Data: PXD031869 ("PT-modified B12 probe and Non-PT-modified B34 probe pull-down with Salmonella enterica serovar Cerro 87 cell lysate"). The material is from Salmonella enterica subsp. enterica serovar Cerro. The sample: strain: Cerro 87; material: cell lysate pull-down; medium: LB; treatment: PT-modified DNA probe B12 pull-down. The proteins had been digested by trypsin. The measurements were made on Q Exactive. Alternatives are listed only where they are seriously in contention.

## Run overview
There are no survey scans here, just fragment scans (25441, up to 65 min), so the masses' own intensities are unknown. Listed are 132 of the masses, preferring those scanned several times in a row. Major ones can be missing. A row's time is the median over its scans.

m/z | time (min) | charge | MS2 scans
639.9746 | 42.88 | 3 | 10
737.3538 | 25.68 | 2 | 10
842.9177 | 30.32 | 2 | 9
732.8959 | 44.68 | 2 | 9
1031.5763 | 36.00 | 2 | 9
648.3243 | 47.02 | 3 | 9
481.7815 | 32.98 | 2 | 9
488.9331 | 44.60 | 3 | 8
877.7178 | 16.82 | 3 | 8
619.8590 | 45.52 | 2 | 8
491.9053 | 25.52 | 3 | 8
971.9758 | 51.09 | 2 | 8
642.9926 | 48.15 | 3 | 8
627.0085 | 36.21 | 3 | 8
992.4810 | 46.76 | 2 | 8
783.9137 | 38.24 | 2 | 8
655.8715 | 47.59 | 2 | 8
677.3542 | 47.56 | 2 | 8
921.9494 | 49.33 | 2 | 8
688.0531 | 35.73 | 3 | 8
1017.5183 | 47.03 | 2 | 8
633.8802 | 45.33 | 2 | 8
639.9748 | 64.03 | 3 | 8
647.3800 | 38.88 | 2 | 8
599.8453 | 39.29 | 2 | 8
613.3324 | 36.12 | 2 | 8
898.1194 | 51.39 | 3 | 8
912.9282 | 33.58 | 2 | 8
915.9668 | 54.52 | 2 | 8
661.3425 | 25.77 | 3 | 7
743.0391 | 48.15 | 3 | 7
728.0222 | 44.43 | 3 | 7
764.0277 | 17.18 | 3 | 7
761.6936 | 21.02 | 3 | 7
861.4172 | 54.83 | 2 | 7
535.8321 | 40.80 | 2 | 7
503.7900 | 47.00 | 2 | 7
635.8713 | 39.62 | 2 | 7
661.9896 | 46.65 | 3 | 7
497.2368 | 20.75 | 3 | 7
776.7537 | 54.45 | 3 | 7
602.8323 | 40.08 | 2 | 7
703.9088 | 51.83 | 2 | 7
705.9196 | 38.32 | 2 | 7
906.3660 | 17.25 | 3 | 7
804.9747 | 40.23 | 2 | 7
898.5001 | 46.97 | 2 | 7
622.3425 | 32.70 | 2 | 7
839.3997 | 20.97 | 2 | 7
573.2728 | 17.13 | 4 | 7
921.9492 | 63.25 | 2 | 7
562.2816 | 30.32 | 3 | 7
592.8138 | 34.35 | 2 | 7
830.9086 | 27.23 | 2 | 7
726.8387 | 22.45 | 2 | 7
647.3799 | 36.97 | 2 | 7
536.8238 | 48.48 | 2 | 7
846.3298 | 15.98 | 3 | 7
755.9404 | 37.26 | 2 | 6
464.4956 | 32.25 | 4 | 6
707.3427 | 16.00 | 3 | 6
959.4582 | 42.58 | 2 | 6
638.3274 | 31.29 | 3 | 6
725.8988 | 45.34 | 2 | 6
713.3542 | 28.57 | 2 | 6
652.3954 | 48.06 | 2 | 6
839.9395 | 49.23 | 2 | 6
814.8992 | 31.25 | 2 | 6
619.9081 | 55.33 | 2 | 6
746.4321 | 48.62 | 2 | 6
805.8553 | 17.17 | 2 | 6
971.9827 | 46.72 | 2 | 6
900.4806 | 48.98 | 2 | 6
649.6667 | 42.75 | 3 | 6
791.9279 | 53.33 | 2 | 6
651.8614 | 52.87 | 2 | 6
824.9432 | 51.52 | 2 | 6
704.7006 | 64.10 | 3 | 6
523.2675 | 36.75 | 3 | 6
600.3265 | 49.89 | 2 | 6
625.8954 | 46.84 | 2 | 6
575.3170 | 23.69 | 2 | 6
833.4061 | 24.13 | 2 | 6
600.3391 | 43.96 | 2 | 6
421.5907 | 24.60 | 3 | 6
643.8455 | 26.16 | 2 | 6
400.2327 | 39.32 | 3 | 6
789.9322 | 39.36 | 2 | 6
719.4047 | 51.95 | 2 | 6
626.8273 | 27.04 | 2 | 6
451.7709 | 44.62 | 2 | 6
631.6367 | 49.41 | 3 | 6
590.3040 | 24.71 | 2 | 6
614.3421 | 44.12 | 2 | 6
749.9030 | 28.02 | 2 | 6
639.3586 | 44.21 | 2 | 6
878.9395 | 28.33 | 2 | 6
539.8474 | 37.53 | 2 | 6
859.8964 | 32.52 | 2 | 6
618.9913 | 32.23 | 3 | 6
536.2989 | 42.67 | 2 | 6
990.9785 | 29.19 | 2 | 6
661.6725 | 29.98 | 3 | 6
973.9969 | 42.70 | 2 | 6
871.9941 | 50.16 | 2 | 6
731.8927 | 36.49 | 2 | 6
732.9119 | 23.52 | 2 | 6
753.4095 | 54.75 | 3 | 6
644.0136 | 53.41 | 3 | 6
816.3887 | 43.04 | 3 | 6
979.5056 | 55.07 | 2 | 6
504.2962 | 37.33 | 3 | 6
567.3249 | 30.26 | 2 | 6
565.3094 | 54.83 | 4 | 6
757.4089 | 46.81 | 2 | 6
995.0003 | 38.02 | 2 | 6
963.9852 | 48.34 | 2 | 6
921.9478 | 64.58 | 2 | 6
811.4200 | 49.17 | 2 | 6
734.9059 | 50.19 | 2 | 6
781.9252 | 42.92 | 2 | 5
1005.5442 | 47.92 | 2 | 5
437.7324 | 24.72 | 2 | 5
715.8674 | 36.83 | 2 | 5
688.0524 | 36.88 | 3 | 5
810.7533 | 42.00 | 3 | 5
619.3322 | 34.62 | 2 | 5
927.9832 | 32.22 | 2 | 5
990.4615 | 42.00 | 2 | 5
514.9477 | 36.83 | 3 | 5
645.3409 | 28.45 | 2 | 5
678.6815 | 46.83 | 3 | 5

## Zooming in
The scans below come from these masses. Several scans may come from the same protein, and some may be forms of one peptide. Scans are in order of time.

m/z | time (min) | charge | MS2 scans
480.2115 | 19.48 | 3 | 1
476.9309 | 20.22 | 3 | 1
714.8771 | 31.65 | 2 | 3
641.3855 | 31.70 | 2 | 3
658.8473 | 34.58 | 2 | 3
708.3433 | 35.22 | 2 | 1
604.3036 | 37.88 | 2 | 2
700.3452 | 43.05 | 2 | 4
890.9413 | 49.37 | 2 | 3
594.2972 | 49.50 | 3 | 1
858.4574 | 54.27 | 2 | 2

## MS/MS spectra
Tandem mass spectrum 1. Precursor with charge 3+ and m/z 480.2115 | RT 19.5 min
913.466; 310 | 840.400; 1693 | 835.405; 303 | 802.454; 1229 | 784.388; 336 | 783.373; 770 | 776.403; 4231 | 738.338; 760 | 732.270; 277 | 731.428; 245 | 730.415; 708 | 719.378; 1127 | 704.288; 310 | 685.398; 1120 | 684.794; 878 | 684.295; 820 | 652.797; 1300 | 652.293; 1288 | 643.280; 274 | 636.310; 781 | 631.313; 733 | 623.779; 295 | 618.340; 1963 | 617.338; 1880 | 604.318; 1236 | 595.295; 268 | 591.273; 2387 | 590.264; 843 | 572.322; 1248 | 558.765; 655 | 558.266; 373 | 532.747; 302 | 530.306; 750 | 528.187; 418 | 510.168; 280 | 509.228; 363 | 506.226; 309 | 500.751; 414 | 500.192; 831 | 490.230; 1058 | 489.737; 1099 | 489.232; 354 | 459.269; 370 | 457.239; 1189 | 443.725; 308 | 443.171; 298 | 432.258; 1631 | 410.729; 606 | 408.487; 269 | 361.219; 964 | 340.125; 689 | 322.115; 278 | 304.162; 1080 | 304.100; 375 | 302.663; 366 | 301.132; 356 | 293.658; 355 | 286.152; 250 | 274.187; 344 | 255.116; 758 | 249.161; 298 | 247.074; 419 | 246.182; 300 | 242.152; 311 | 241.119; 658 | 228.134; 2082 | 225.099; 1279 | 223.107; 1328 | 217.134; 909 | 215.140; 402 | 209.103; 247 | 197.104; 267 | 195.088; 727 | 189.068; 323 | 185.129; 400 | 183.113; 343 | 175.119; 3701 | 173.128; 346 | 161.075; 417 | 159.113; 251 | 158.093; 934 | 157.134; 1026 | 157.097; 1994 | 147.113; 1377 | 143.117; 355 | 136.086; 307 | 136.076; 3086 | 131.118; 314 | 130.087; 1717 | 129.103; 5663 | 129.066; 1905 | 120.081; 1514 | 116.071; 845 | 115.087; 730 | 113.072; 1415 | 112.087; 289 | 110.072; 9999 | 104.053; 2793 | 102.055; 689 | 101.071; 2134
Annotation:
101.07	a(2)
104.05	immonium M
110.07	immonium H
112.09	immonium R-17
120.08	immonium F
129.07	b(2)
158.09	y(1)-17
175.12	y(1)
274.19	y(2)
322.12	int DSH-18
340.13	int DSH
361.22	y(3)
432.26	y(4)
489.23	y(9)(2+)
500.75	y(10)-64(2+)
532.75	y(10)(2+)
558.27	y(11)-64(2+)
590.26	y(11)(2+)
636.31	y(6)
652.29	y(13)-64(2+)
652.80	y(13)-64(2+) M+1
684.30	y(13)(2+)
684.79	y(13)(2+) M+1
719.38	y(7)-64
776.40	y(8)-64
783.37	y(7)
840.40	y(8)
913.47	y(9)-64
Proposed peptides:
- AGMDSHGFGM[Oxidation]ASVR | 99%
From: 2-amino-3-ketobutyrate coenzyme A ligase (kbl, P37419)

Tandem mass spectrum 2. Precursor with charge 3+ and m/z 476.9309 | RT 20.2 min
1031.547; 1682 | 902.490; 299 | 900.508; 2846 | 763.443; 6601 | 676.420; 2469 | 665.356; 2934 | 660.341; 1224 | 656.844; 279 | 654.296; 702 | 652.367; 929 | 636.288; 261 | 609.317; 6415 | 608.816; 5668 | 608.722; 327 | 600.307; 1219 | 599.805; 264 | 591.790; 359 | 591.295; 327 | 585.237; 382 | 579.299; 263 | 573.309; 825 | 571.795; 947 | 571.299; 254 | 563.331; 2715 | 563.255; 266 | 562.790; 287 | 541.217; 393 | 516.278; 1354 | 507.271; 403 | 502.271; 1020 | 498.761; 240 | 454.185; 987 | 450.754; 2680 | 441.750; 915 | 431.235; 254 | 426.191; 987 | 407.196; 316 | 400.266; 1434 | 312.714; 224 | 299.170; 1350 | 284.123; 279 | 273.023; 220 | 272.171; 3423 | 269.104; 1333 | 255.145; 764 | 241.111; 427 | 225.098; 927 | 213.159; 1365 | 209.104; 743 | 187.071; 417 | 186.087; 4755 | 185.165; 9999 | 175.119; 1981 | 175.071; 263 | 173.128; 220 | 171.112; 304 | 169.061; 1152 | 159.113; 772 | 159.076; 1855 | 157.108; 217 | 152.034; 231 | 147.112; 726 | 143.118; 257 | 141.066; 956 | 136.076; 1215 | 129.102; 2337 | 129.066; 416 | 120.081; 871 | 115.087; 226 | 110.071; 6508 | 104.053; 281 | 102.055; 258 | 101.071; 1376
Annotation:
101.07	immonium Q
104.05	immonium M
110.07	immonium H
136.08	immonium Y
143.12	int LG-28
157.11	y(1)-18
171.11	int LG
175.12	y(1)
185.17	a(2)
186.09	int GQ
213.16	b(2)
225.10	int HS
241.11	int MH-28
255.15	y(2)-17
269.10	int MH
272.17	y(2)
299.17	int LGQ
400.27	y(3)
441.75	y(7)-18(2+)
450.75	y(7)(2+)
454.19	int GQMH
507.27	y(8)-18(2+)
516.28	y(8)(2+)
563.33	y(4)
571.30	y(9)-18(2+)
571.80	y(9)-17(2+)
599.81	y(10)-18(2+)
600.31	y(10)-17(2+)
608.82	y(10)(2+)
609.32	y(10)(2+) M+1
656.84	y(11)-17(2+)
665.36	y(11)(2+)
676.42	y(5)
763.44	y(6)
900.51	y(7)
1031.55	y(8)
Proposed peptides:
- VLGQMHSLYKPR | 99%
From: guanosine-3',5'-bis(diphosphate) 3'-diphosphatase (spoT, A0A2T9Q998)

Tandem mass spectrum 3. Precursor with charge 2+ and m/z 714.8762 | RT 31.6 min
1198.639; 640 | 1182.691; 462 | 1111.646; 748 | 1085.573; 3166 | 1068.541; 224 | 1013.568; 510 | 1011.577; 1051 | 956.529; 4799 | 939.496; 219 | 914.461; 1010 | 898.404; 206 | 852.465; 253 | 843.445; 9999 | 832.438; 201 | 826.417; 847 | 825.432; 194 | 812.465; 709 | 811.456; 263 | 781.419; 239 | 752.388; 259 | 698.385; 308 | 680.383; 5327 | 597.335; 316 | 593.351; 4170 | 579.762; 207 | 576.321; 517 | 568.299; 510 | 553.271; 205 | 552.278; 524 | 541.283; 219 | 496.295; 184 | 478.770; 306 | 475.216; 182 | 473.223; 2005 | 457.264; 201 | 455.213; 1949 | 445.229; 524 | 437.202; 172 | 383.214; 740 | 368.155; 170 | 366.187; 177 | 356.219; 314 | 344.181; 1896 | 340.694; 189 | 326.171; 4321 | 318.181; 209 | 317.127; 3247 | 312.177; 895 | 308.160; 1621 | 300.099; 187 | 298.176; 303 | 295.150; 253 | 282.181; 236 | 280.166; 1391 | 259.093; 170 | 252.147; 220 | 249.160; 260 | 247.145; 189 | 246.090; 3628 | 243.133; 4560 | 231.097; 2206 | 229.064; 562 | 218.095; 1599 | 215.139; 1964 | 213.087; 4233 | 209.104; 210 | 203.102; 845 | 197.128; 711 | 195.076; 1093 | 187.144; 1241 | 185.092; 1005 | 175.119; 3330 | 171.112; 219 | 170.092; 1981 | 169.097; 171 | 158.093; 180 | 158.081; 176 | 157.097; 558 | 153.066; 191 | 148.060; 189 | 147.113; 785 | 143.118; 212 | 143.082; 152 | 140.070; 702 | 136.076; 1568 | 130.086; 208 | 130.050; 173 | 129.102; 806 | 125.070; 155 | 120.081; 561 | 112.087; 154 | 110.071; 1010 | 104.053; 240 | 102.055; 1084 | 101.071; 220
Annotation:
102.06	a(1)
110.07	immonium H
112.09	immonium R-17
136.08	immonium Y
157.10	int SP-28
158.09	y(1)-17
175.12	y(1)
185.09	int SP
187.14	int TL-28
197.13	int TL-18
203.10	a(2)
209.10	int AH
213.09	b(2)-18
215.14	int TL
231.10	b(2)
243.13	int LE
280.17	int SPL-18
282.18	int PLA
295.15	y(2)-17
298.18	int SPL
312.18	y(2)
326.17	b(3)-18
340.69	y(6)(2+)
344.18	b(3)
356.22	int LEI
366.19	y(3)-17
383.21	y(3)
445.23	a(4)
455.21	b(4)-18
457.26	int TLEI
473.22	b(4)
478.77	y(8)(2+)
496.30	y(4)
568.30	b(5)-18
576.32	y(5)-17
593.35	y(5)
680.38	y(6)
825.43	y(7)-18
826.42	y(7)-17
843.45	y(7)
939.50	y(8)-17
956.53	y(8)
1068.54	y(9)-17
1085.57	y(9)
Proposed peptides:
- ETLEIYSPLAHR | 99%
From: guanosine-3',5'-bis(diphosphate) 3'-diphosphatase (spoT, A0A2T9Q998)

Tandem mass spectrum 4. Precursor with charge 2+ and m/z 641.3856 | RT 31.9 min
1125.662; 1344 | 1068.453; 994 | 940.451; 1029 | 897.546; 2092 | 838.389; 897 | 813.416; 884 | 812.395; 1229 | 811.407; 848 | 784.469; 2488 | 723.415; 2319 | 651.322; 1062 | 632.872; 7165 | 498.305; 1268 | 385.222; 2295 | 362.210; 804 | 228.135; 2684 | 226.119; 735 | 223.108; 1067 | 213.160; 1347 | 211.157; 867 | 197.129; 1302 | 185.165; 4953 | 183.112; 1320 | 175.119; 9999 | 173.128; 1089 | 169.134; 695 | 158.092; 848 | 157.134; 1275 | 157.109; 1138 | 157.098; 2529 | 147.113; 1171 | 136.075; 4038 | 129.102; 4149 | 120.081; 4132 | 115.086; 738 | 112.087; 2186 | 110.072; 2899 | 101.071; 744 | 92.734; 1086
Annotation:
112.09	immonium R-17
157.11	y(1)-18
158.09	y(1)-17
175.12	y(1)
385.22	b(3)
498.31	b(4)
632.87	p-17(2+)
784.47	y(7)
897.55	y(8)
Proposed peptides:
- VERLPEVGVKR | 65%
From: DUF927 domain-containing protein (Z599_00470, A0A5U3FSF0), if the peptide is right

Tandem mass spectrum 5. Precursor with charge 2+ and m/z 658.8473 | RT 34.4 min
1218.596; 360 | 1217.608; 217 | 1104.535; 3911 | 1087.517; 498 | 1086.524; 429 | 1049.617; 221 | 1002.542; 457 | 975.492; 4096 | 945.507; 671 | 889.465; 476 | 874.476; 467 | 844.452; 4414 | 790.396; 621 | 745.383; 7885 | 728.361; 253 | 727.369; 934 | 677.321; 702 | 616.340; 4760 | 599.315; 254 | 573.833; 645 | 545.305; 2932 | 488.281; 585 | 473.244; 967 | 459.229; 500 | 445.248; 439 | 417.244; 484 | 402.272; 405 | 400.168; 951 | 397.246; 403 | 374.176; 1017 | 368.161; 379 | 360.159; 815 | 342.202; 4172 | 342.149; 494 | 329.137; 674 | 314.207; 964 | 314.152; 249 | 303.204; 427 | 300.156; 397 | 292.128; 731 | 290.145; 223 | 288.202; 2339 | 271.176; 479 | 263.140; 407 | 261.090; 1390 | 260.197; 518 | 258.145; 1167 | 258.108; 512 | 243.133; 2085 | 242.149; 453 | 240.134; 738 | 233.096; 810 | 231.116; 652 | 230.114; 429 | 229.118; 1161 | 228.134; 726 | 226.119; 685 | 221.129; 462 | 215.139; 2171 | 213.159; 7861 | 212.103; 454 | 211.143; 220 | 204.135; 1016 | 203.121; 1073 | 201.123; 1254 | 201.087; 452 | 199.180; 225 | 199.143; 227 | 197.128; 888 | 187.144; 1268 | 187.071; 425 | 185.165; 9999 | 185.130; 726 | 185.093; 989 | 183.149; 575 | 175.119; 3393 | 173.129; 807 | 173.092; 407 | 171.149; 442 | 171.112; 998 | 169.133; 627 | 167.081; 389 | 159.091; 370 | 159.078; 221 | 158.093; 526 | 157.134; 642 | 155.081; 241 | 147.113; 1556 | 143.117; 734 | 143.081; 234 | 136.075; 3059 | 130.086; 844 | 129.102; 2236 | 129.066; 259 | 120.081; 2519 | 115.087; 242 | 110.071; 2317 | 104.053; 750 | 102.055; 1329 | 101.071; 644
Annotation:
101.07	int AG-28
102.06	immonium E
104.05	immonium M
129.07	int AG
158.09	y(1)-17
173.09	int EA-28
175.12	y(1)
185.17	a(2)
201.09	int EA
201.12	int VE-28
203.12	int MV-28
213.16	b(2)
215.14	int LE-28
229.12	int VE
231.12	int MV
233.10	int EM-28
243.13	int LE
258.11	int EAG
261.09	int EM
271.18	y(2)-17
288.20	y(2)
300.16	int VEA
314.21	a(3)
342.15	int EMV-18
342.20	b(3)
360.16	int EMV
374.18	int LEM
417.24	y(3)
445.25	a(4)
473.24	b(4)
488.28	y(4)
545.31	y(5)
599.32	y(6)-17
616.34	y(6)
727.37	y(7)-18
728.36	y(7)-17
745.38	y(7)
844.45	y(8)
975.49	y(9)
1086.52	y(10)-18
1087.52	y(10)-17
1104.54	y(10)
1217.61	y(11)
Proposed peptides:
- VLEMVEAGAELR | 99%
From: 2-amino-3-ketobutyrate coenzyme A ligase (kbl, P37419)

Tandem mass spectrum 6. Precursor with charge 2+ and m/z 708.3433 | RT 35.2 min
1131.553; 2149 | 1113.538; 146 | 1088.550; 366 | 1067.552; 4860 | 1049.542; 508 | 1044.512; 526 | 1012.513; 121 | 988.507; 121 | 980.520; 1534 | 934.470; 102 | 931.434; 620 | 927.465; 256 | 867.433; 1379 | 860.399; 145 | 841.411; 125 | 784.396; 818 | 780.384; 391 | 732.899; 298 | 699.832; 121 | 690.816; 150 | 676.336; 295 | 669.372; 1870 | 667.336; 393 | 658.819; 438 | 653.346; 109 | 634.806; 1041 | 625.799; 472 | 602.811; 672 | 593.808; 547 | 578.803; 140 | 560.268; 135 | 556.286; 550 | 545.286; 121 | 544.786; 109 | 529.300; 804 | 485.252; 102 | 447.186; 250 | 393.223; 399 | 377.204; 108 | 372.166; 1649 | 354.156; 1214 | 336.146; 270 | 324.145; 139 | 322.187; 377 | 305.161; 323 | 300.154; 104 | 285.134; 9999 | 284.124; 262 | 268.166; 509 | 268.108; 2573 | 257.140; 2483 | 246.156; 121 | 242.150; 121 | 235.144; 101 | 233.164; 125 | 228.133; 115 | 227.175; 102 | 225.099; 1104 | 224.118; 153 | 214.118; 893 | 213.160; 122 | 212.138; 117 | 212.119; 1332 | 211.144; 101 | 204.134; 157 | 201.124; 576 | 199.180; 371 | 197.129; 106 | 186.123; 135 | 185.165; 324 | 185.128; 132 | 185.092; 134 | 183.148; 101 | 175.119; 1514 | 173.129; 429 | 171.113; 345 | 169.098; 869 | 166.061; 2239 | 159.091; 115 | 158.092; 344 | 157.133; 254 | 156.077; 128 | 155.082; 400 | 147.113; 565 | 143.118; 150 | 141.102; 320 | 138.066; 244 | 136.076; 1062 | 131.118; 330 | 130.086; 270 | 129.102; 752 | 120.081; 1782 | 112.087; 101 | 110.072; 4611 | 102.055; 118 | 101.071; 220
Annotation:
110.07	immonium H
112.09	immonium R-17
120.08	immonium F
136.08	immonium Y
158.09	y(1)-17
173.13	int SI-28
175.12	y(1)
201.12	int SI
225.10	int HS
257.14	a(2)
285.13	b(2)
305.16	y(2)-17
322.19	y(2)
354.16	b(3)-18
372.17	b(3)
393.22	y(3)
485.25	b(4)
556.29	y(4)
602.81	y(10)-64(2+)
625.80	y(10)-18(2+)
634.81	y(10)(2+)
669.37	y(5)
699.83	p-17(2+)
784.40	y(6)
860.40	b(7)
867.43	y(7)-64
931.43	y(7)
980.52	y(8)-64
1044.51	y(8)
1067.55	y(9)-64
1113.54	y(9)-18
1131.55	y(9)
Proposed peptides:
- FHSIM[Oxidation]DIYAFR | 99%
From: guanosine-3',5'-bis(diphosphate) 3'-diphosphatase (spoT, A0A2T9Q998)

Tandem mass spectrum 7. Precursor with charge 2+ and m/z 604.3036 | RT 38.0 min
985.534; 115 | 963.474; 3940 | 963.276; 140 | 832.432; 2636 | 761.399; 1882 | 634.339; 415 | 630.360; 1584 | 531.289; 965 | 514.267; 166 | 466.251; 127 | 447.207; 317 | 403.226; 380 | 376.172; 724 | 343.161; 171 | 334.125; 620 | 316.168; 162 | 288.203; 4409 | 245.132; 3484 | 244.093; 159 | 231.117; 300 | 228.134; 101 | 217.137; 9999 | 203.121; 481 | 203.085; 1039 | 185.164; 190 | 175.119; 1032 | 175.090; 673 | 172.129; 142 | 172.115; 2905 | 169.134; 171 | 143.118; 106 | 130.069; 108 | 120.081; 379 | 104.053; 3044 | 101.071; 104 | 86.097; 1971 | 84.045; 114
Annotation:
84.05	immonium Q-17
86.10	immonium L/I
101.07	immonium Q
104.05	immonium M
175.09	int MA-28
175.12	y(1)
203.09	int MA
203.12	int MV-28
217.14	a(2)
228.13	int VQ
231.12	int MV
244.09	int QD
245.13	b(2)
288.20	y(2)
316.17	int IMA
334.13	int MAM
343.16	int VQD
376.17	b(3)
403.23	y(3)
447.21	b(4)
514.27	y(4)-17
531.29	y(4)
630.36	y(5)
761.40	y(6)
832.43	y(7)
963.47	y(8)
Proposed peptides:
- MIMAMVQDIR | 99%
From: guanosine-3',5'-bis(diphosphate) 3'-diphosphatase (spoT, A0A2T9Q998)

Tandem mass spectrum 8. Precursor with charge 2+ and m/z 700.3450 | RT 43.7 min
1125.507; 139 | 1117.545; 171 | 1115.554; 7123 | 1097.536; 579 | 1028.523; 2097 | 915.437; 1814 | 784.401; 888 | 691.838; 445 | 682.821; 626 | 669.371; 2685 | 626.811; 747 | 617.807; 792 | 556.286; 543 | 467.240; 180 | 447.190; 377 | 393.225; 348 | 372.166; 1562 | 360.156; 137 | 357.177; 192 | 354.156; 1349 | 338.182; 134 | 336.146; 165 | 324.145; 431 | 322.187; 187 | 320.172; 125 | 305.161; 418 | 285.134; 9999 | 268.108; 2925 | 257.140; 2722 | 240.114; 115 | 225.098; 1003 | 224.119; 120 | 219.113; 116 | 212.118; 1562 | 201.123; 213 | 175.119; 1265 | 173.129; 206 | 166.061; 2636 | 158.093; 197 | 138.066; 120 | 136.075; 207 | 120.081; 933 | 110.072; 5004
Relative to scan 6, this peptide measures about 16.00 Da lighter. The peaks in common include scan 6's b(2), b(3), y(1), y(2), y(3), y(4), y(5) and y(6). Moved by the same mass, divided by the ion's charge: scan 6's y(7) to 915.44, y(8) to 1028.52, y(9) to 1115.55, y(10)(2+) to 626.81.
Annotation:
110.07	immonium H
120.08	immonium F
136.08	immonium Y
158.09	y(1)-17
173.13	int SI-28
175.12	y(1)
201.12	int SI
219.11	int AF
225.10	int HS
257.14	a(2)
285.13	b(2)
305.16	y(2)-17
320.17	int HSI-18
322.19	y(2)
338.18	int HSI
354.16	b(3)-18
360.16	int IMD
372.17	b(3)
393.23	y(3)
447.19	int SIMD
467.24	b(4)-18
556.29	y(4)
617.81	y(10)-18(2+)
626.81	y(10)(2+)
669.37	y(5)
784.40	y(6)
915.44	y(7)
1028.52	y(8)
1097.54	y(9)-18
1115.55	y(9)
Proposed peptides:
- FHSIMDIYAFR | 99%
From: guanosine-3',5'-bis(diphosphate) 3'-diphosphatase (spoT, A0A2T9Q998)

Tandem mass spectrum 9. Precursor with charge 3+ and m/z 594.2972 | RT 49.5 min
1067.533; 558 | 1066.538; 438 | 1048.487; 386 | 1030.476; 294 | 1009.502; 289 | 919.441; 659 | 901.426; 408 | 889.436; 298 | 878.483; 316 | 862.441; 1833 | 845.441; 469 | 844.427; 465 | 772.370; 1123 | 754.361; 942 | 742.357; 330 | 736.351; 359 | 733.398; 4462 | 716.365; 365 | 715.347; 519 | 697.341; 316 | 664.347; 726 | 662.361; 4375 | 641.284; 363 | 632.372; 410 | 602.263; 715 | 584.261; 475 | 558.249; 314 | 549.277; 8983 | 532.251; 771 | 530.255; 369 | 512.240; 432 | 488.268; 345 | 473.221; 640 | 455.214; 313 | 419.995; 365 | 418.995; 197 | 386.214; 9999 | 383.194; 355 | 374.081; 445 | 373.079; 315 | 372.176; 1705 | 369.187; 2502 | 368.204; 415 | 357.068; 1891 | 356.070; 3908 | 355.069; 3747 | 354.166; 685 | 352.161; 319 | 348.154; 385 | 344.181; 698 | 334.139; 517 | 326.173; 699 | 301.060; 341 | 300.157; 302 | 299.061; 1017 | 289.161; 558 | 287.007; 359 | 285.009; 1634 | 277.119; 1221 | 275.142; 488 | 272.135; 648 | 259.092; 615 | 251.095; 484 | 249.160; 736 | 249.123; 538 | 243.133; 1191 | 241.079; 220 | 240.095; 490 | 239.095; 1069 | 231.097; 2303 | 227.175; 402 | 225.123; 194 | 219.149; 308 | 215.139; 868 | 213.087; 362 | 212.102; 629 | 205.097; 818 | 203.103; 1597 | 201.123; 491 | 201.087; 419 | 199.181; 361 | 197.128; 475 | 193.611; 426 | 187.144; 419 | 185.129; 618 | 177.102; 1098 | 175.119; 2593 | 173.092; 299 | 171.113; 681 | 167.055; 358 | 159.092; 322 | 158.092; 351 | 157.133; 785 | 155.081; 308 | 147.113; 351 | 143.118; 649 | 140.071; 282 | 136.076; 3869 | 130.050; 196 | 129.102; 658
Annotation:
136.08	immonium Y
143.12	int LG-28
157.13	int AL-28
158.09	y(1)-17
171.11	int LG
173.09	int EA-28
175.12	y(1)
177.10	int GF-28
185.13	int AL
193.61	y(3)(2+)
201.09	int EA
203.10	a(2)
205.10	int GF
212.10	int PN
213.09	b(2)-18
215.14	int EL-28
225.12	int EL-18
231.10	b(2)
241.08	int EE-18
243.13	int EL
249.12	int FE-28
259.09	int EE
272.14	y(2)-17
275.14	y(4)(2+)
277.12	int FE
289.16	y(2)
300.16	int ELG
326.17	b(3)-18
334.14	int GFE
344.18	b(3)
348.15	int FEA
354.17	int ELE-18
368.20	y(3)-18
369.19	y(3)-17
372.18	int ELE
386.21	y(3)
455.21	b(4)-18
473.22	b(4)
532.25	y(4)-17
549.28	y(4)
584.26	b(5)-18
602.26	b(5)
662.36	y(5)
697.34	b(6)-18
715.35	b(6)
716.37	y(6)-17
733.40	y(6)
754.36	b(7)-18
772.37	b(7)
844.43	y(7)-18
862.44	y(7)
901.43	b(8)-18
919.44	b(8)
1009.50	y(8)
1030.48	b(9)-18
1048.49	b(9)
1066.54	y(9)
1067.53	y(9) M+1
Proposed peptides:
- TELEELGFEALYPNR | 99%
From: guanosine-3',5'-bis(diphosphate) 3'-diphosphatase (spoT, A0A2T9Q998)

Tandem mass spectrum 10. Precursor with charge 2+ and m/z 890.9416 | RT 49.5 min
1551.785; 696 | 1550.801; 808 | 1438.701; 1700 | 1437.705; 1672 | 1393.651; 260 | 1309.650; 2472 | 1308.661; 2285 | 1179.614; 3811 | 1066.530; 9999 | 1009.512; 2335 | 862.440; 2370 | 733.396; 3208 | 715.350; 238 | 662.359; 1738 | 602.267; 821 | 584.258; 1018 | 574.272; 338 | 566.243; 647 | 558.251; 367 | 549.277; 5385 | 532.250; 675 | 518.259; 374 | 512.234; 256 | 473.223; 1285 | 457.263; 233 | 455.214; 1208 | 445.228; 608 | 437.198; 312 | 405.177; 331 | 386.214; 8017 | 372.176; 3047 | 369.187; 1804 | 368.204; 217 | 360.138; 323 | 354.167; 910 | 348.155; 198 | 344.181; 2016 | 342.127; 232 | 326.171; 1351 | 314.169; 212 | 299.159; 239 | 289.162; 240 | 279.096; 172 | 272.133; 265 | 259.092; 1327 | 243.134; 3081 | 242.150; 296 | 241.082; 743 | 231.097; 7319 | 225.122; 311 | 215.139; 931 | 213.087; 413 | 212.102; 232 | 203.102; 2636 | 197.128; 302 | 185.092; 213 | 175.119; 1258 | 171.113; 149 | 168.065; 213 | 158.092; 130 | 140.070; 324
The same neutral mass as scan 9, in a different charge state and at about the same time. Shared peaks include that scan's y(2), y(3), y(4), y(5), y(6), y(7), y(8) and y(9).
Annotation:
158.09	y(1)-17
171.11	int LG
175.12	y(1)
203.10	a(2)
212.10	int PN
213.09	b(2)-18
215.14	int EL-28
225.12	int EL-18
231.10	b(2)
241.08	int EE-18
243.13	int EL
259.09	int EE
272.13	y(2)-17
289.16	y(2)
314.17	int EAL
326.17	b(3)-18
344.18	b(3)
348.16	int FEA
354.17	int ELE-18
368.20	y(3)-18
369.19	y(3)-17
372.18	int ELE
386.21	y(3)
405.18	int GFEA
445.23	a(4)
455.21	b(4)-18
473.22	b(4)
532.25	y(4)-17
549.28	y(4)
574.27	a(5)
584.26	b(5)-18
602.27	b(5)
662.36	y(5)
715.35	b(6)
733.40	y(6)
862.44	y(7)
1009.51	y(8)
1066.53	y(9)
1179.61	y(10)
1308.66	y(11)
1437.71	y(12)
1438.70	y(12) M+1
Proposed peptides:
- TELEELGFEALYPNR | 99%
From: guanosine-3',5'-bis(diphosphate) 3'-diphosphatase (spoT, A0A2T9Q998)

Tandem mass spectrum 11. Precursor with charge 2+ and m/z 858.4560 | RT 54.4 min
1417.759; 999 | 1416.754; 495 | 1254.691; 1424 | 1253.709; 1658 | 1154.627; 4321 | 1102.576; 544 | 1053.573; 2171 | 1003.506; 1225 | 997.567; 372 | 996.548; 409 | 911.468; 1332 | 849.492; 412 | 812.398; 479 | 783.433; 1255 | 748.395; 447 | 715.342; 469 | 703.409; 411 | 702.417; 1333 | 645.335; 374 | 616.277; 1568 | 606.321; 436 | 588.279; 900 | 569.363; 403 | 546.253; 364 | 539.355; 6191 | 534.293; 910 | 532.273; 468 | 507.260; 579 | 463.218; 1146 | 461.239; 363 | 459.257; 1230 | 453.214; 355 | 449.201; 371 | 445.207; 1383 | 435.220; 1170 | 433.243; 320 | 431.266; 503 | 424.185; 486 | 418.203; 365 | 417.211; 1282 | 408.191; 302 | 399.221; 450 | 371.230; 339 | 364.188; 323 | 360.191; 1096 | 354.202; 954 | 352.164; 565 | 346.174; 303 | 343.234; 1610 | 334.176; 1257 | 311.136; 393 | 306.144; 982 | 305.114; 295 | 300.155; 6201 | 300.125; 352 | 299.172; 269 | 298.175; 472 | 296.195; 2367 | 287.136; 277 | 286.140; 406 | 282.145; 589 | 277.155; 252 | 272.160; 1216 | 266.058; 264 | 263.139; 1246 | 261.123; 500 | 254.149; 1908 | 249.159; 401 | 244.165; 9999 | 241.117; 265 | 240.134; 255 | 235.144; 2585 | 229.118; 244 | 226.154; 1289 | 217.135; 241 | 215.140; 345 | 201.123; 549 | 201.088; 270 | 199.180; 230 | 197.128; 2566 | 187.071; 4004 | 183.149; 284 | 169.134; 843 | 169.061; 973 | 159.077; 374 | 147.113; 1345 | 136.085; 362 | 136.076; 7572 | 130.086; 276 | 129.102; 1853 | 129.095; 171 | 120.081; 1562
Annotation:
120.08	immonium F
129.10	y(1)-18
130.09	y(1)-17
136.08	immonium Y
147.11	y(1)
159.08	a(2)
169.06	b(2)-18
169.13	int PV-28
187.07	b(2)
197.13	int PV
201.12	int VT
226.15	y(2)-18
235.14	int YV-28
244.17	y(2)
249.16	int IY-28
261.12	int YP
263.14	int YV
272.16	a(3)
277.16	int IY
282.15	b(3)-18
296.20	int PVV
300.16	b(3)
306.14	int TGF
311.14	int FY
334.18	int GIY
343.23	y(3)
346.17	int YVT-18
352.16	int GFF
360.19	int YPV
364.19	int YVT
408.19	int FYP
433.24	int GIYV
445.21	b(4)-18
453.21	int TGFF
459.26	int YPVV
463.22	b(4)
507.26	int FYPV
539.36	y(5)
702.42	y(6)
849.49	y(7)
996.55	y(8)
1053.57	y(9)
1154.63	y(10)
1416.75	y(12)
Proposed peptides:
- EGIYVTGFFYPVVPK | 99%
From: 2-amino-3-ketobutyrate coenzyme A ligase (kbl, P37419)

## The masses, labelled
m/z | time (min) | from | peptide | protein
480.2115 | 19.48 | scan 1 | AGMDSHGFGM[Oxidation]ASVR | kbl
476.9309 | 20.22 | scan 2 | VLGQMHSLYKPR | spoT
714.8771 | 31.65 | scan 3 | ETLEIYSPLAHR | spoT
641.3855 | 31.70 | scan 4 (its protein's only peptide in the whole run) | VERLPEVGVKR (uncertain) | DUF927 domain-containing protein (A0A5U3FSF0), if the peptide is right (rests on one peptide)
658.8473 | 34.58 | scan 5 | VLEMVEAGAELR | kbl
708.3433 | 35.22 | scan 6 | FHSIM[Oxidation]DIYAFR | spoT
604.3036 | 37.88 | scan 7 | MIMAMVQDIR | spoT
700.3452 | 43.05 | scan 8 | FHSIMDIYAFR | spoT
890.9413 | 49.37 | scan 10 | TELEELGFEALYPNR | spoT
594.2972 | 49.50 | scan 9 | TELEELGFEALYPNR | spoT
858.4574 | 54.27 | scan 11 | EGIYVTGFFYPVVPK | kbl

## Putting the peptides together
- Scans 1, 5 and 11: 3 peptides of 2-amino-3-ketobutyrate coenzyme A ligase (kbl, P37419). These scans cover residues 67-80, 288-299 and 348-362 of its 398 residues.
- Scans 2, 3, 6, 7, 8, 9 and 10: 5 peptides of guanosine-3',5'-bis(diphosphate) 3'-diphosphatase (spoT, A0A2T9Q998). These scans cover residues 122-131, 161-172, 180-194, 254-264 and 276-287 of its 703 residues.